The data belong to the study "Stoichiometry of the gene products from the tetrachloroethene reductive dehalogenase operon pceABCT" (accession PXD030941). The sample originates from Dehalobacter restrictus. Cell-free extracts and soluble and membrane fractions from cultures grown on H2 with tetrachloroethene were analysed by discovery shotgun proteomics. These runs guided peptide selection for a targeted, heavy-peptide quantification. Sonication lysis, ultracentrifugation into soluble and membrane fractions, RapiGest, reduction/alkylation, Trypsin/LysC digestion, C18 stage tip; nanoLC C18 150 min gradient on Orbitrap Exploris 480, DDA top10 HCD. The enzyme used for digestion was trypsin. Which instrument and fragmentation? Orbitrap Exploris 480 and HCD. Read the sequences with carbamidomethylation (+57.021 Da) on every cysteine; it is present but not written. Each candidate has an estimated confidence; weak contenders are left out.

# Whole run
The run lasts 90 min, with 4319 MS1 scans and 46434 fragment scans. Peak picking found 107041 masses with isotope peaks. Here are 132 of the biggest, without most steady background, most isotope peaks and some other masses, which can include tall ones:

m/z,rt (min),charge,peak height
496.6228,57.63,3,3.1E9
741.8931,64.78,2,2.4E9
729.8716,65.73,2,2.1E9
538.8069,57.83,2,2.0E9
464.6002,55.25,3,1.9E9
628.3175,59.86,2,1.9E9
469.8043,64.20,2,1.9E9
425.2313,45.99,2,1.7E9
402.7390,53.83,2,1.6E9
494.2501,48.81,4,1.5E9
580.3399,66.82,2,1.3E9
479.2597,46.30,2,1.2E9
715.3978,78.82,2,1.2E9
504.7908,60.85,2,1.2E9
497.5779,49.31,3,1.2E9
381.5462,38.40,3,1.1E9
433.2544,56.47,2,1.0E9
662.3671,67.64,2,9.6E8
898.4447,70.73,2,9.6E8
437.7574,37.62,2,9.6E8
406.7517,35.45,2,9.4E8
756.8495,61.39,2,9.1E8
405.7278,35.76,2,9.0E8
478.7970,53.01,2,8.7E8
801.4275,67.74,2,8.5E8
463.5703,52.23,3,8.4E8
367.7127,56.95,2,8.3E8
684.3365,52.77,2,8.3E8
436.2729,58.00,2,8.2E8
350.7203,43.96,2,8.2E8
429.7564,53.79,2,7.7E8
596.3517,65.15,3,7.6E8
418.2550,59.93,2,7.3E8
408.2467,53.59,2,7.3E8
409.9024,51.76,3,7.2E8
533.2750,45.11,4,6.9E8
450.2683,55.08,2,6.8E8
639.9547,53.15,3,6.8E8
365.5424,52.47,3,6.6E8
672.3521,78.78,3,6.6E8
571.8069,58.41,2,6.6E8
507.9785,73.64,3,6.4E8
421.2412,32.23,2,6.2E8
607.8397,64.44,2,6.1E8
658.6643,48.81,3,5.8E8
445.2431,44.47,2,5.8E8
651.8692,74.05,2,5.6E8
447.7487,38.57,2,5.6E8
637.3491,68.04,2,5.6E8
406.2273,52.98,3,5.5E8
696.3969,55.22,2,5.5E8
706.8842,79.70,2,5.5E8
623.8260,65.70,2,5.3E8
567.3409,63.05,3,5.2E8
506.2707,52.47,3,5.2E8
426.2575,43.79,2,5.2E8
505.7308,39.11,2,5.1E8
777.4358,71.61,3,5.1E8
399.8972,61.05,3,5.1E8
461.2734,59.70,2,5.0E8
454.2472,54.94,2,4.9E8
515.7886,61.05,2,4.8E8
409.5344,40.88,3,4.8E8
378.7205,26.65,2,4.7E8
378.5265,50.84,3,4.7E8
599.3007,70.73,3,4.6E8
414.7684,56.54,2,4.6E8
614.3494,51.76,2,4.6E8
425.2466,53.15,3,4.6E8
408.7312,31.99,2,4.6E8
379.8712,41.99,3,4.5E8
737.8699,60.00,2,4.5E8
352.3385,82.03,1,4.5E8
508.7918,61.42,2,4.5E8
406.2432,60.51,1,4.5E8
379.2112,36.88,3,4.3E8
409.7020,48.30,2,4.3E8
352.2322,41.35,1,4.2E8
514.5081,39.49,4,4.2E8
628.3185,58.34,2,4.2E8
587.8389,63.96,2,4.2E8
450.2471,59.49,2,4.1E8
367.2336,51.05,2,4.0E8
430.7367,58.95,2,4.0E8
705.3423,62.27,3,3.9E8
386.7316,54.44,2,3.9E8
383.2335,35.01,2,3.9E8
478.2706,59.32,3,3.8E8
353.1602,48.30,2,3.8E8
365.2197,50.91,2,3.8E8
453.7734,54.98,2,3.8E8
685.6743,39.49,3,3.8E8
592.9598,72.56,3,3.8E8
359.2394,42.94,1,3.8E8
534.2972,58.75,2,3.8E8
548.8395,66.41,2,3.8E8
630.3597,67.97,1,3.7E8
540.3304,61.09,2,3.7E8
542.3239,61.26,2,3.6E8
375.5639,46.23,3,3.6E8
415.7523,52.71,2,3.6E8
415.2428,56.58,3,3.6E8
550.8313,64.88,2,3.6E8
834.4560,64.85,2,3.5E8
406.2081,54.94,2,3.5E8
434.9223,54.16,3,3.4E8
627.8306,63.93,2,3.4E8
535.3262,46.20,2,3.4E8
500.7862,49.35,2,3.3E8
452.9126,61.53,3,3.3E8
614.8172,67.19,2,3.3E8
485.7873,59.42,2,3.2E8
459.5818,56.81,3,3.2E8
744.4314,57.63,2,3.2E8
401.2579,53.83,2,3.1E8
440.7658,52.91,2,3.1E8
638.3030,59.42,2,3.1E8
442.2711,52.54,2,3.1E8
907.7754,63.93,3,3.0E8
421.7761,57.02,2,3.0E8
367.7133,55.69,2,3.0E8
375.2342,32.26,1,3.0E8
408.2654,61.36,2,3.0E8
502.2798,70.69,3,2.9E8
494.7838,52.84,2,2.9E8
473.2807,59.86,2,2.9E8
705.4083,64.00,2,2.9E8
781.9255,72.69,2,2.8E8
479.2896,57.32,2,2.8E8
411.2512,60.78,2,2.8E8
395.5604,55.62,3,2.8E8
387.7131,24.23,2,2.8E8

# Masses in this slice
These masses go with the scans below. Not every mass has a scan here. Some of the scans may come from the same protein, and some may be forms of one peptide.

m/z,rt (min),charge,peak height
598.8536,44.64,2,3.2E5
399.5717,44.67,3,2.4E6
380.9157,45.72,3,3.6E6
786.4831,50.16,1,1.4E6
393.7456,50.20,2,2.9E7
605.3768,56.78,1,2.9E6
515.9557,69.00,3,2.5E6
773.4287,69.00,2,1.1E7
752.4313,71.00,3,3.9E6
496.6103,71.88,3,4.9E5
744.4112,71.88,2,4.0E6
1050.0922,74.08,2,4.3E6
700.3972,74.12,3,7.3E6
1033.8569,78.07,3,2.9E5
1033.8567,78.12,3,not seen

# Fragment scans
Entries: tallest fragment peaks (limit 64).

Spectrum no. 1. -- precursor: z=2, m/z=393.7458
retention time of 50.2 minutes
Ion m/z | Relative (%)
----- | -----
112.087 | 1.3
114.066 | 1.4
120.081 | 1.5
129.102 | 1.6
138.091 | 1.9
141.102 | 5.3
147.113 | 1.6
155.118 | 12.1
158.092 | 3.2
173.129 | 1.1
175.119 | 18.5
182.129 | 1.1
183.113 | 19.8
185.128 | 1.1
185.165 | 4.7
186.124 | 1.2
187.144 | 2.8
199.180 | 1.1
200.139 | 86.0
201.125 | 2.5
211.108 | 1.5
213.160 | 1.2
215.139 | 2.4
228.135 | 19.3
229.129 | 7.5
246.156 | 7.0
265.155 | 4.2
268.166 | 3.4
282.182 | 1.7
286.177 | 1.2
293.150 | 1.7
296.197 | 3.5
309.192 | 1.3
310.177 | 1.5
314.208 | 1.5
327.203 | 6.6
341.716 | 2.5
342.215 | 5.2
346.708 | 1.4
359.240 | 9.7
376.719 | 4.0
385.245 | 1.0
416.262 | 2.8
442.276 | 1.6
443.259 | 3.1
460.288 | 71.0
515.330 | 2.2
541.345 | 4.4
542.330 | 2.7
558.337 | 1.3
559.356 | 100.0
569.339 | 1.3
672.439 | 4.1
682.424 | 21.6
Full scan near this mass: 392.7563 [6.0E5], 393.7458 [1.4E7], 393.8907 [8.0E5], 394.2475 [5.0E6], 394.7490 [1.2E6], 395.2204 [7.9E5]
Rank 1: NLVTLAR
Estimated confidence: firm
Alternatives: none in contention
From: Chaperone protein ClpB (clpB, A0A857DIZ3)
Fragment assignments: 112.087 imm. R-NH3; 158.092 y1-NH3; 173.129 internal VT-CO; 175.119 y1; 183.113 internal VT-H2O; 185.128 internal LA; 185.165 internal LV-CO; 187.144 internal TL-CO; 200.139 a2; 201.125 internal VT; 211.108 b2-NH3; 213.160 internal LV; 215.139 internal TL; 228.135 b2; 229.129 y2-NH3; 246.156 y2; 268.166 internal TLA-H2O; 286.177 internal TLA; 296.197 internal LVT-H2O; 309.192 b3-H2O; 310.177 b3-NH3; 314.208 internal LVT; 327.203 b3; 342.215 y3-NH3; 359.240 y3; 385.245 internal VTLA; 442.276 y4-H2O; 443.259 y4-NH3; 460.288 y4; 542.330 y5-NH3; 559.356 y5; 672.439 y6

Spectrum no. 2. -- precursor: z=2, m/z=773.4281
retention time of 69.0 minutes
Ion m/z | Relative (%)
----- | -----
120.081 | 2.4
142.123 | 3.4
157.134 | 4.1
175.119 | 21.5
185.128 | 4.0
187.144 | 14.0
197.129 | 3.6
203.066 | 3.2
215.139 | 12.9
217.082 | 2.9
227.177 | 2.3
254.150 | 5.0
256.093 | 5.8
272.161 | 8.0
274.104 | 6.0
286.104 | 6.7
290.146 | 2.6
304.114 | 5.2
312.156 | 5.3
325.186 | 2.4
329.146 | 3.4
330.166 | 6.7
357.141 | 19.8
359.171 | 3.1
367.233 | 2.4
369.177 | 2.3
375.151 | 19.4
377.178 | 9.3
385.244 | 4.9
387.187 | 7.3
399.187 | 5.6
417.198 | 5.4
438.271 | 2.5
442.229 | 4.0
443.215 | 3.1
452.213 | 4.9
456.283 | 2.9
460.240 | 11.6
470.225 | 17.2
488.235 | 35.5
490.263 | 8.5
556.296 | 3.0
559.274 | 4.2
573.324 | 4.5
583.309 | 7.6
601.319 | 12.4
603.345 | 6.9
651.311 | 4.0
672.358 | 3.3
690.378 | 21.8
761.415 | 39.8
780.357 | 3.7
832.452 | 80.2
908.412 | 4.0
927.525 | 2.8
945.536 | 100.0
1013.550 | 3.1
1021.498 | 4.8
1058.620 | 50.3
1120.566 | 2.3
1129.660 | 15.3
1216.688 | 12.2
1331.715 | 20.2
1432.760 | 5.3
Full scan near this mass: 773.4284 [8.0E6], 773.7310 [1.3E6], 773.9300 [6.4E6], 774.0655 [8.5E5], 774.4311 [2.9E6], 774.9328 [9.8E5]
Rank 1: ITDSAIIAASILSDR
Estimated confidence: firm
Alternatives: none in contention
From: Chaperone protein ClpB (clpB, A0A857DIZ3)
Fragment assignments: 157.134 internal AI-CO; 175.119 y1; 185.128 internal AI; 187.144 a2; 197.129 b2-H2O; 203.066 internal DS; 215.139 b2; 217.082 internal TD; 227.177 internal II; 254.150 internal SAI-H2O; 256.093 internal DSA-H2O; 272.161 internal SAI; 274.104 internal DSA; 286.104 internal TDS-H2O; 290.146 y2; 304.114 internal TDS; 312.156 b3-H2O; 330.166 b3; 359.171 y3-H2O; 375.151 internal TDSA; 377.178 y3; 385.244 internal SAII; 387.187 internal DSAI; 399.187 b4-H2O; 417.198 b4; 460.240 a5; 470.225 b5-H2O; 488.235 b5; 490.263 y4; 573.324 a6; 583.309 b6-H2O; 601.319 b6; 603.345 y5; 690.378 y6; 761.415 y7; 832.452 y8; 927.525 y9-H2O; 945.536 y9; 1058.620 y10; 1129.660 y11; 1216.688 y12; 1331.715 y13; 1432.760 y14

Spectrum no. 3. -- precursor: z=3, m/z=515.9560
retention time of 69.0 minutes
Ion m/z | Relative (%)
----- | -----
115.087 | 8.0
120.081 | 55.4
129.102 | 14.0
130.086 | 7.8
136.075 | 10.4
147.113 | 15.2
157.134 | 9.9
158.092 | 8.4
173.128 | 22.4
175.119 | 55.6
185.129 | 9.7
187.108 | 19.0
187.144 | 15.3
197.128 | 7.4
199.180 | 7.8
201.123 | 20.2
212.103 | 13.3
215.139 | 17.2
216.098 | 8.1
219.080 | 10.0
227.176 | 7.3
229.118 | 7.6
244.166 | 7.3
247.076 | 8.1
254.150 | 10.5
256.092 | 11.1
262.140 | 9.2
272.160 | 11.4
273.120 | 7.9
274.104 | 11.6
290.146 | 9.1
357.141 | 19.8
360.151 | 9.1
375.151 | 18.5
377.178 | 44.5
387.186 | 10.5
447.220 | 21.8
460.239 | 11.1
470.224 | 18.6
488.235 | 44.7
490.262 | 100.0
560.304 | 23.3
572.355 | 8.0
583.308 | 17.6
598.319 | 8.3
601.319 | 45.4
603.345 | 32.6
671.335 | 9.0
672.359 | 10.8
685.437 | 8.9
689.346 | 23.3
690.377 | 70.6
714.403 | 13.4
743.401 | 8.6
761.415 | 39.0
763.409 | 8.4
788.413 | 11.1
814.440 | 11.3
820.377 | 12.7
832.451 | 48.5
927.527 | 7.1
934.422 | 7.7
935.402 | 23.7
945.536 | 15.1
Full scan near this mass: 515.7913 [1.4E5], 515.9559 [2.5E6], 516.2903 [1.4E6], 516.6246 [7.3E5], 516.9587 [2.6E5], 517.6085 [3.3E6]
The same neutral mass as scan 2, at another charge and at about the same time. Shared peaks include that scan's y2, y3, y4, y5, y6, y7, y8 and y9.
Rank 1: ITDSAIIAASILSDR
Estimated confidence: firm
Alternatives: none in contention
From: Chaperone protein ClpB (clpB, A0A857DIZ3)
Fragment assignments: 157.134 internal AI-CO; 158.092 y1-NH3; 173.128 internal SI-CO; 175.119 y1; 185.129 internal AI; 187.144 a2; 197.128 b2-H2O; 199.180 internal II-CO; 201.123 internal SI; 215.139 b2; 227.176 internal II; 254.150 internal SAI-H2O; 256.092 internal DSA-H2O; 272.160 internal SAI; 273.120 y2-NH3; 274.104 internal DSA; 290.146 y2; 360.151 y3-NH3; 375.151 internal TDSA; 377.178 y3; 387.186 internal DSAI; 460.239 a5; 470.224 b5-H2O; 488.235 b5; 490.262 y4; 583.308 b6-H2O; 601.319 b6; 603.345 y5; 690.377 y6; 714.403 b7; 743.401 y7-H2O; 761.415 y7; 814.440 y8-H2O; 832.451 y8; 927.527 y9-H2O; 945.536 y9

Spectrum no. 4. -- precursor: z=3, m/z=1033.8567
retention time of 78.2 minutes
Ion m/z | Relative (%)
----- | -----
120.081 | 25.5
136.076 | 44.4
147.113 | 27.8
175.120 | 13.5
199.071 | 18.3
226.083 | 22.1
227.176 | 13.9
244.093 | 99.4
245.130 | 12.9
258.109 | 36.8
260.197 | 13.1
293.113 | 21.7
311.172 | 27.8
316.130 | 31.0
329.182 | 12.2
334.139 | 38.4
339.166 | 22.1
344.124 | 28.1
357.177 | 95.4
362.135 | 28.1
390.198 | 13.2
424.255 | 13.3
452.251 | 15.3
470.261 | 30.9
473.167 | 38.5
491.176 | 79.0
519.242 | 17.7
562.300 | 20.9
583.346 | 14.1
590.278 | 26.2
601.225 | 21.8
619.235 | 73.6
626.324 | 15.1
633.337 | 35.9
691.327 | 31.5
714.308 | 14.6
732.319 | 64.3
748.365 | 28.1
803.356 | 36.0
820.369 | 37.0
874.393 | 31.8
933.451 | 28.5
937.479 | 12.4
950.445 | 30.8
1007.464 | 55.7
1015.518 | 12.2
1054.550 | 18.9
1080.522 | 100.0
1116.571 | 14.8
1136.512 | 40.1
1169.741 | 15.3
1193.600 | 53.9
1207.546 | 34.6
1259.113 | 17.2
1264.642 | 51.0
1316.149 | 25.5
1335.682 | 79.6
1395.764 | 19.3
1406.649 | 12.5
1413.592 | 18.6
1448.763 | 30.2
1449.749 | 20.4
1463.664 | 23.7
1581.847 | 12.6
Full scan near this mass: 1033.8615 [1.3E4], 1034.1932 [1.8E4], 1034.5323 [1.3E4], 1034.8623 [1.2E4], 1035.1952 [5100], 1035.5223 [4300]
Rank 1: ENIILFIDELHTVVGAGAAEGAMDAGNMLK
Estimated confidence: firm
Alternatives: none in contention
From: Chaperone protein ClpB (clpB, A0A857DIZ3)
Fragment assignments: 120.081 imm. F; 147.113 y1; 226.083 b2-H2O; 244.093 b2; 258.109 internal AEG; 260.197 y2; 329.182 a3; 339.166 b3-H2O; 357.177 b3; 452.251 b4-H2O; 470.261 b4; 562.300 y5; 583.346 b5; 633.337 y6; 748.365 y7; 950.445 y9; 1007.464 y10; 1136.512 y11; 1207.546 y12; 1259.113 y25^2; 1406.649 y15; 1463.664 y16

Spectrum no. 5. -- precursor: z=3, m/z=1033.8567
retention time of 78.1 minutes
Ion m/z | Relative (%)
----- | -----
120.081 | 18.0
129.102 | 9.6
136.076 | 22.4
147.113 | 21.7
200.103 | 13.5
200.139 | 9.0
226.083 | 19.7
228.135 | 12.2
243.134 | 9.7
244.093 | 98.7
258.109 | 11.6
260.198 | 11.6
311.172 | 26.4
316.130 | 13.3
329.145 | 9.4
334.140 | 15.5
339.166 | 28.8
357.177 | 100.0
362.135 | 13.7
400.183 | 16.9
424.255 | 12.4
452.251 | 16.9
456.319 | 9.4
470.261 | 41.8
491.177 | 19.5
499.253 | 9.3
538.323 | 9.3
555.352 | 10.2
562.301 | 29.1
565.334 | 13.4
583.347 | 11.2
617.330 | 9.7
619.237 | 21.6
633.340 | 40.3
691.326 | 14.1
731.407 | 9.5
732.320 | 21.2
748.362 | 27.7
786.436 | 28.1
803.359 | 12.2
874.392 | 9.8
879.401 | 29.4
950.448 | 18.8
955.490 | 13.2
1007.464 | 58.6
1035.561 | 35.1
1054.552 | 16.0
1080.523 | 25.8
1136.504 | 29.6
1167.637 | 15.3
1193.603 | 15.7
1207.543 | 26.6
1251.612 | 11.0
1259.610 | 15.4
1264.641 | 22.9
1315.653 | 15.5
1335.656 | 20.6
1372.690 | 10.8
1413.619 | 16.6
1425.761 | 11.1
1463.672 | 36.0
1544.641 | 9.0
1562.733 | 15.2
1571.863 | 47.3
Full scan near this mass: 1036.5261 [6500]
The same precursor as scan 4 and at about the same time. The peaks in common include scan 4's y5, y6, y7, y9, y10, y11, y12 and y16.
Rank 1: ENIILFIDELHTVVGAGAAEGAMDAGNMLK
Estimated confidence: firm
Alternatives: none in contention
From: Chaperone protein ClpB (clpB, A0A857DIZ3)
Fragment assignments: 120.081 imm. F; 129.102 y1-H2O; 147.113 y1; 200.103 internal AGA; 200.139 internal NI-CO; 226.083 b2-H2O; 228.135 internal NI; 243.134 internal EL; 244.093 b2; 258.109 internal AEG; 260.198 y2; 329.145 internal GAAE; 339.166 b3-H2O; 357.177 b3; 452.251 b4-H2O; 470.261 b4; 555.352 a5; 562.301 y5; 565.334 b5-H2O; 583.347 b5; 633.340 y6; 748.362 y7; 879.401 y8; 950.448 y9; 1007.464 y10; 1136.504 y11; 1207.543 y12; 1315.653 y26^2; 1463.672 y16; 1562.733 y17

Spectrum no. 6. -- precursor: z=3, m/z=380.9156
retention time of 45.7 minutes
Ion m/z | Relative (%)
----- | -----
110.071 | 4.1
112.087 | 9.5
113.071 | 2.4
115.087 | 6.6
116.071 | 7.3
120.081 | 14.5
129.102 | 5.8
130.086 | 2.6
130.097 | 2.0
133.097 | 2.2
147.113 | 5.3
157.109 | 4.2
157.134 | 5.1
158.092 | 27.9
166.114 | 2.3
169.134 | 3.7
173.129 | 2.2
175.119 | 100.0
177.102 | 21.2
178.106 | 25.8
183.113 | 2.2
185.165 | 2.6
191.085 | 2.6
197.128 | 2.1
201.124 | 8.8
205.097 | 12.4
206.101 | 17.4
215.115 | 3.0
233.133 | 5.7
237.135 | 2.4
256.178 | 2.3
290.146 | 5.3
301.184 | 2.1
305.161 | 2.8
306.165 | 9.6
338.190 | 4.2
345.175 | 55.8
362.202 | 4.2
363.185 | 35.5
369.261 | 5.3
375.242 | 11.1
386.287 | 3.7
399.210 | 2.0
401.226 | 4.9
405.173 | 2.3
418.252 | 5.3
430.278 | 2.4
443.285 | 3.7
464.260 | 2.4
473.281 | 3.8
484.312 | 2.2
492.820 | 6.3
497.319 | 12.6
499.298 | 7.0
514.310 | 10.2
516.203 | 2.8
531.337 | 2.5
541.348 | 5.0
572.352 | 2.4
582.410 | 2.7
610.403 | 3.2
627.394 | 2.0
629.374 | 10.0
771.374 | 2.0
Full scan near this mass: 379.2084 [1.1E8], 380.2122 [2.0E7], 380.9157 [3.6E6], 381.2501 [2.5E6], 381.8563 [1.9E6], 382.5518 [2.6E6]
Rank 1: RVLQILSRR
Estimated confidence: firm
Alternatives: none in contention
From: Chaperone protein ClpB (clpB, A0A857DIZ3)
Fragment assignments: 112.087 imm. R-NH3; 120.081 b2-NH3^2; 157.109 y1-H2O; 158.092 y1-NH3; 166.114 y2^2; 175.119 y1; 256.178 b2; 369.261 b3; 375.242 parent-NH3^3; 401.226 y3-NH3; 418.252 y3; 443.285 y7^2; 484.312 y8-NH3^2; 492.820 y8^2; 497.319 b4; 514.310 y4-NH3; 531.337 y4; 582.410 a5; 610.403 b5; 627.394 y5-NH3

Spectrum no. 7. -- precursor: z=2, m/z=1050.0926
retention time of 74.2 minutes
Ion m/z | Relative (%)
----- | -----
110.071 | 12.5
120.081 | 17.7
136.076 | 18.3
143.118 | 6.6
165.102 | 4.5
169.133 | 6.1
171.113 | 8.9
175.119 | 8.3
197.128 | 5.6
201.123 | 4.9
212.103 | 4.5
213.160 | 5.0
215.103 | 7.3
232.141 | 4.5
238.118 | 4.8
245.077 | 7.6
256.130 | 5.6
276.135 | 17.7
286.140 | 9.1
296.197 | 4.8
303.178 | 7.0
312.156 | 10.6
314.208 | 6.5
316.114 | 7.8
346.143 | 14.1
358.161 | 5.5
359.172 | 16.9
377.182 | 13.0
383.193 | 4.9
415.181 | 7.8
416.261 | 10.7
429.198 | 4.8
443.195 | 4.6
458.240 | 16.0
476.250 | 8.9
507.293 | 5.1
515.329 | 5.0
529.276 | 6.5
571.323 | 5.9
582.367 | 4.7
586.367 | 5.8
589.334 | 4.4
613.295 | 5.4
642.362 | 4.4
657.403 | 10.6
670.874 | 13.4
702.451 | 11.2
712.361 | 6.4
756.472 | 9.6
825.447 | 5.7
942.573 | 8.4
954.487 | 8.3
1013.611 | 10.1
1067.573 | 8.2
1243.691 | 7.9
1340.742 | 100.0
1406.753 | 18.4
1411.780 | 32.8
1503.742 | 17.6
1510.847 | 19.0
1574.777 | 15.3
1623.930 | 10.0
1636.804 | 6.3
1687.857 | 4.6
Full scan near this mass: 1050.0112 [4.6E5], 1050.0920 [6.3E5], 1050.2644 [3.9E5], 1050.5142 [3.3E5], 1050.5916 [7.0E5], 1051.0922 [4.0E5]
Rank 1: FQTVIVAPPTVEDTISILR
Estimated confidence: firm
Alternatives: none in contention
From: Chaperone protein ClpB (clpB, A0A857DIZ3)
Fragment assignments: 120.081 imm. F; 143.118 internal VA-CO; 171.113 internal VA; 175.119 y1; 201.123 internal TV; 213.160 internal VI; 245.077 internal ED; 276.135 b2; 296.197 internal TVI-H2O; 314.208 internal TVI; 359.172 b3-H2O; 377.182 b3; 458.240 b4-H2O; 476.250 b4; 571.323 b5-H2O; 589.334 b5; 670.874 y12^2; 702.451 y6; 1243.691 y11; 1340.742 y12; 1411.780 y13; 1510.847 y14; 1623.930 y15

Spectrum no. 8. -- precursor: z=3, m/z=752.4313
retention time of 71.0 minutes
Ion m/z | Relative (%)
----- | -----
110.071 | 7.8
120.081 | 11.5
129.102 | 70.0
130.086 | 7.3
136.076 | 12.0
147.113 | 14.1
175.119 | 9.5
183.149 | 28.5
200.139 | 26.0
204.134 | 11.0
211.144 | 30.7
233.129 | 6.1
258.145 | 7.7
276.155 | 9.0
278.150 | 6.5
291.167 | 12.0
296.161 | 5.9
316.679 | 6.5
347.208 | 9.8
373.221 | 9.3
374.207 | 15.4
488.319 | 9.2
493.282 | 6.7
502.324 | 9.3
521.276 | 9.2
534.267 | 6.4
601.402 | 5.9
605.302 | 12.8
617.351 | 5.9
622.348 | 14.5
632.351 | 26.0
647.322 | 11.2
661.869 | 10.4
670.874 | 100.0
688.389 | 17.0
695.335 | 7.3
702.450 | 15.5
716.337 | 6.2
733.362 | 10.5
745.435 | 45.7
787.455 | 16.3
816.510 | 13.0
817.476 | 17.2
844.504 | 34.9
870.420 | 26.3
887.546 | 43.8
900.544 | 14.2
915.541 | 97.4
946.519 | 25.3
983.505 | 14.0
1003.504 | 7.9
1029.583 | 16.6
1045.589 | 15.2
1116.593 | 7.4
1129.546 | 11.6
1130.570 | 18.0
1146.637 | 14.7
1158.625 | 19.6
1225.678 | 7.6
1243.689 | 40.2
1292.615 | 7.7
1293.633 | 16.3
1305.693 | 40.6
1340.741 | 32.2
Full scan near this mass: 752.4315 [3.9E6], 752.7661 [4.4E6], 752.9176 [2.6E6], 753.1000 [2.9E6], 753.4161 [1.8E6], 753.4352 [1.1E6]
Compared with scan 7, this peptide measures about 156.10 Da heavier. Shared peaks include that scan's y1, y6, y11, y12 and y12^2. Shifted by that mass: that scan's b4 to 632.351 (b5 here), b5 to 745.435 (b6 here).
Rank 1: RFQTVIVAPPTVEDTISILR
Estimated confidence: firm
Alternatives: none in contention
From: Chaperone protein ClpB (clpB, A0A857DIZ3)
Fragment assignments: 120.081 imm. F; 175.119 y1; 278.150 internal PPT-H2O; 296.161 internal PPT; 316.679 b5^2; 373.221 b6^2; 488.319 y4; 601.402 y5; 622.348 y11^2; 632.351 b5; 661.869 y12-H2O^2; 670.874 y12^2; 702.450 y6; 745.435 b6; 816.510 a7; 817.476 y7; 844.504 b7; 887.546 a8; 915.541 b8; 946.519 y8; 1045.589 y9; 1146.637 y10; 1225.678 y11-H2O; 1243.689 y11; 1340.741 y12
Probable second peptide in the scan: AKFEELVADLIEK [z=2] - 147.113 y1; 200.139 b2; 276.155 y2; 347.208 b3; 502.324 y4; 617.351 y5; 688.389 y6; 787.455 y7; 900.544 y8; 1003.504 b9; 1029.583 y9; 1116.593 b10; 1158.625 y10; 1305.693 y11

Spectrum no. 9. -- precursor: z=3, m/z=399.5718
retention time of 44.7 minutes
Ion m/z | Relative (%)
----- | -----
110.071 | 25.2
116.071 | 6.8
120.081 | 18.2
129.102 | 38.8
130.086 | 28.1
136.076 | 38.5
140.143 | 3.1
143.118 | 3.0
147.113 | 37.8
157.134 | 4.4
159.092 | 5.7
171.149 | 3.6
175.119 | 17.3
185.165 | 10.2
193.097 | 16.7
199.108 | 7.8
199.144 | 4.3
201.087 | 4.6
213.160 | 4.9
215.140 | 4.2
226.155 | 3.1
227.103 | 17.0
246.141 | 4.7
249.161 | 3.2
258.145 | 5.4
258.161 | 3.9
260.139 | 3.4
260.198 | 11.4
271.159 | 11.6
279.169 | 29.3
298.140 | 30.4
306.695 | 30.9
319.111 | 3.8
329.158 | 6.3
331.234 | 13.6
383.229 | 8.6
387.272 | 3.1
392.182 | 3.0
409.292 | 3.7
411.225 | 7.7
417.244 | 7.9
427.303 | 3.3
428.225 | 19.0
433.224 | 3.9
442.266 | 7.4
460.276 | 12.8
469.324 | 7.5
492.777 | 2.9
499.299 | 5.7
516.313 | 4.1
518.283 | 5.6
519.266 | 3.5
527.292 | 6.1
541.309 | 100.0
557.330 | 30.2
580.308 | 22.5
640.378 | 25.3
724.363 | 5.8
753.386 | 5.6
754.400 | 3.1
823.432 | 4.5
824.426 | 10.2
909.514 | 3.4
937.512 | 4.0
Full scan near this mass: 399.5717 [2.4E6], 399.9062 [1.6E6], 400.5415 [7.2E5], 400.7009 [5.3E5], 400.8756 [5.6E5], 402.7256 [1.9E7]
Rank 1: IVRGDVPEAIK
Estimated confidence: firm
Alternatives: none in contention
From: Chaperone protein ClpB (clpB, A0A857DIZ3)
Fragment assignments: 129.102 y1-H2O; 130.086 y1-NH3; 147.113 y1; 185.165 a2; 199.108 internal PE-CO; 201.087 internal EA; 213.160 b2; 227.103 internal PE; 260.198 y2; 271.159 b5^2; 279.169 y5^2; 298.140 internal PEA; 329.158 internal RGD; 331.234 y3; 411.225 internal PEAI; 428.225 internal VRGD; 442.266 y4-H2O; 460.276 y4; 492.777 y9^2; 541.309 b5; 557.330 y5; 640.378 b6; 754.400 y7-NH3; 909.514 a9; 937.512 b9

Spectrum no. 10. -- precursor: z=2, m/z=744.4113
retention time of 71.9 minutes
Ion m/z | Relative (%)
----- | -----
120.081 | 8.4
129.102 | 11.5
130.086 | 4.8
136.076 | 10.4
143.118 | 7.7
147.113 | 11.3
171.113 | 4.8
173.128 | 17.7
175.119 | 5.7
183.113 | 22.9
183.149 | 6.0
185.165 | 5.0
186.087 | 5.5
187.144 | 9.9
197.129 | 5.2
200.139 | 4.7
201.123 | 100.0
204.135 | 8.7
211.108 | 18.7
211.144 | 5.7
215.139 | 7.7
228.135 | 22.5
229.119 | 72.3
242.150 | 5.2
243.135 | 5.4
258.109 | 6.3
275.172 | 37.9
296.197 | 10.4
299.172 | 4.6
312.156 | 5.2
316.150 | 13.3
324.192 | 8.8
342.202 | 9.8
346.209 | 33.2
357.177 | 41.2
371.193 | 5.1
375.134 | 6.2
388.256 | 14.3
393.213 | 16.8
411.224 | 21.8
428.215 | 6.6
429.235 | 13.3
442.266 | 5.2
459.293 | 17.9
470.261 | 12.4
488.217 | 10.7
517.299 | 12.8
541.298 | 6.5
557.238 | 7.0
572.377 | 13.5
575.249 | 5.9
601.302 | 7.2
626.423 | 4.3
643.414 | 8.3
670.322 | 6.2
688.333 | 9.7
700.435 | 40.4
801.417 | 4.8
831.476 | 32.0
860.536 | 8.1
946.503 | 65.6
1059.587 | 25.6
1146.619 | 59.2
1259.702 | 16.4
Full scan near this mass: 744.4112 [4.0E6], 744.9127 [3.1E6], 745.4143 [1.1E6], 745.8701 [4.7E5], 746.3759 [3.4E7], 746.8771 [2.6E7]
Rank 1: EVISLDMGALIAGAK
Estimated confidence: firm
Alternatives: none in contention
From: Chaperone protein ClpB (clpB, A0A857DIZ3)
Fragment assignments: 129.102 y1-H2O; 130.086 y1-NH3; 147.113 y1; 200.139 y2-H2O; 201.123 a2; 211.108 b2-H2O; 229.119 b2; 242.150 internal GAL; 275.172 y3; 316.150 internal SLD; 324.192 b3-H2O; 342.202 b3; 346.209 y4; 375.134 internal DMGA; 411.224 b4-H2O; 429.235 b4; 442.266 y5-NH3; 459.293 y5; 572.377 y6; 643.414 y7; 700.435 y8; 831.476 y9; 946.503 y10; 1059.587 y11; 1146.619 y12; 1259.702 y13

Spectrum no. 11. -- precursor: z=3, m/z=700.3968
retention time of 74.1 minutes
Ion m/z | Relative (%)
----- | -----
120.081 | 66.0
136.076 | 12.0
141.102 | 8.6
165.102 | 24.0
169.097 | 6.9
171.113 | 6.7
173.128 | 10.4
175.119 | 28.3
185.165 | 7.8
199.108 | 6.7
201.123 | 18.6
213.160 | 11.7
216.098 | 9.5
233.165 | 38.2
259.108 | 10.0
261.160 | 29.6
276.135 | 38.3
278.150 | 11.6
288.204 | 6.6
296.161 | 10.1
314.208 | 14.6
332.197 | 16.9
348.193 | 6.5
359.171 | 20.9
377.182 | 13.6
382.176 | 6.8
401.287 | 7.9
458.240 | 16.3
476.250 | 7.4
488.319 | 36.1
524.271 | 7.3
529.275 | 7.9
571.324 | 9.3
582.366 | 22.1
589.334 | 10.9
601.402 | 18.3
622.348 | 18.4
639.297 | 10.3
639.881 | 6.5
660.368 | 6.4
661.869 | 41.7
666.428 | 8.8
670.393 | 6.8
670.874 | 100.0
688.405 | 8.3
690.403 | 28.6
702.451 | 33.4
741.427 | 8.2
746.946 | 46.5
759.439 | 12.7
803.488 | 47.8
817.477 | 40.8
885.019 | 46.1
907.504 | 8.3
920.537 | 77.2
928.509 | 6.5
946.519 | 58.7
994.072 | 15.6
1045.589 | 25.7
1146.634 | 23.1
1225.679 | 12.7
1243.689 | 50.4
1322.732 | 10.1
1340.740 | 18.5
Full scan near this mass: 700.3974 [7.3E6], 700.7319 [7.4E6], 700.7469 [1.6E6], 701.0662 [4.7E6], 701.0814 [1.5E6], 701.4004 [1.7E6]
The same neutral mass as scan 7, at another charge and at about the same time. Shared peaks include that scan's b3, b4, b5, y1, y6, y11, y12 and y12^2.
Rank 1: FQTVIVAPPTVEDTISILR
Estimated confidence: firm
Alternatives: none in contention
From: Chaperone protein ClpB (clpB, A0A857DIZ3)
Fragment assignments: 120.081 imm. F; 141.102 internal AP-CO; 169.097 internal AP; 171.113 internal VA; 173.128 internal TV-CO; 175.119 y1; 185.165 internal VI-CO; 199.108 internal PT; 201.123 internal TV; 213.160 internal VI; 259.108 b2-NH3; 276.135 b2; 278.150 internal PPT-H2O; 288.204 y2; 296.161 internal PPT; 314.208 internal TVI; 359.171 b3-H2O; 377.182 b3; 401.287 y3; 458.240 b4-H2O; 476.250 b4; 488.319 y4; 524.271 internal PPTVE; 571.324 b5-H2O; 589.334 b5; 601.402 y5; 622.348 y11^2; 639.297 internal PPTVED; 661.869 y12-H2O^2; 670.393 b6-H2O; 670.874 y12^2; 688.405 b6; 702.451 y6; 741.427 b7-H2O; 759.439 b7; 817.477 y7; 928.509 y8-H2O; 946.519 y8; 1045.589 y9; 1146.634 y10; 1225.679 y11-H2O; 1243.689 y11; 1322.732 y12-H2O; 1340.740 y12

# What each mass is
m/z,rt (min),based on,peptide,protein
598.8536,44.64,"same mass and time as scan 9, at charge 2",IVRGDVPEAIK,clpB
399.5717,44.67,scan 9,IVRGDVPEAIK,clpB
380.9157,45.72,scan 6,RVLQILSRR,clpB
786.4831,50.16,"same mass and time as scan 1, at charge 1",NLVTLAR,clpB
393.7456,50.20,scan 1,NLVTLAR,clpB
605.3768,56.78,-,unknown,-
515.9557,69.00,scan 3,ITDSAIIAASILSDR,clpB
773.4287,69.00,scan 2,ITDSAIIAASILSDR,clpB
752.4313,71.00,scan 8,RFQTVIVAPPTVEDTISILR,clpB
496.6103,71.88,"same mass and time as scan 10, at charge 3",EVISLDMGALIAGAK,clpB
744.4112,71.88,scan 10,EVISLDMGALIAGAK,clpB
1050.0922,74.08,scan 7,FQTVIVAPPTVEDTISILR,clpB
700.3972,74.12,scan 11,FQTVIVAPPTVEDTISILR,clpB
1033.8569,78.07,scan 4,ENIILFIDELHTVVGAGAAEGAMDAGNMLK,clpB
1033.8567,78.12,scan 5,ENIILFIDELHTVVGAGAAEGAMDAGNMLK,clpB

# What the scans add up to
- Scans 1, 2, 3, 4, 5, 6, 7, 8, 9, 10 and 11: 8 peptides of Chaperone protein ClpB (clpB, A0A857DIZ3). These scans cover residues 170-176, 192-200, 226-236, 239-253, 273-302, 334-353 and 367-381 of its 861 residues.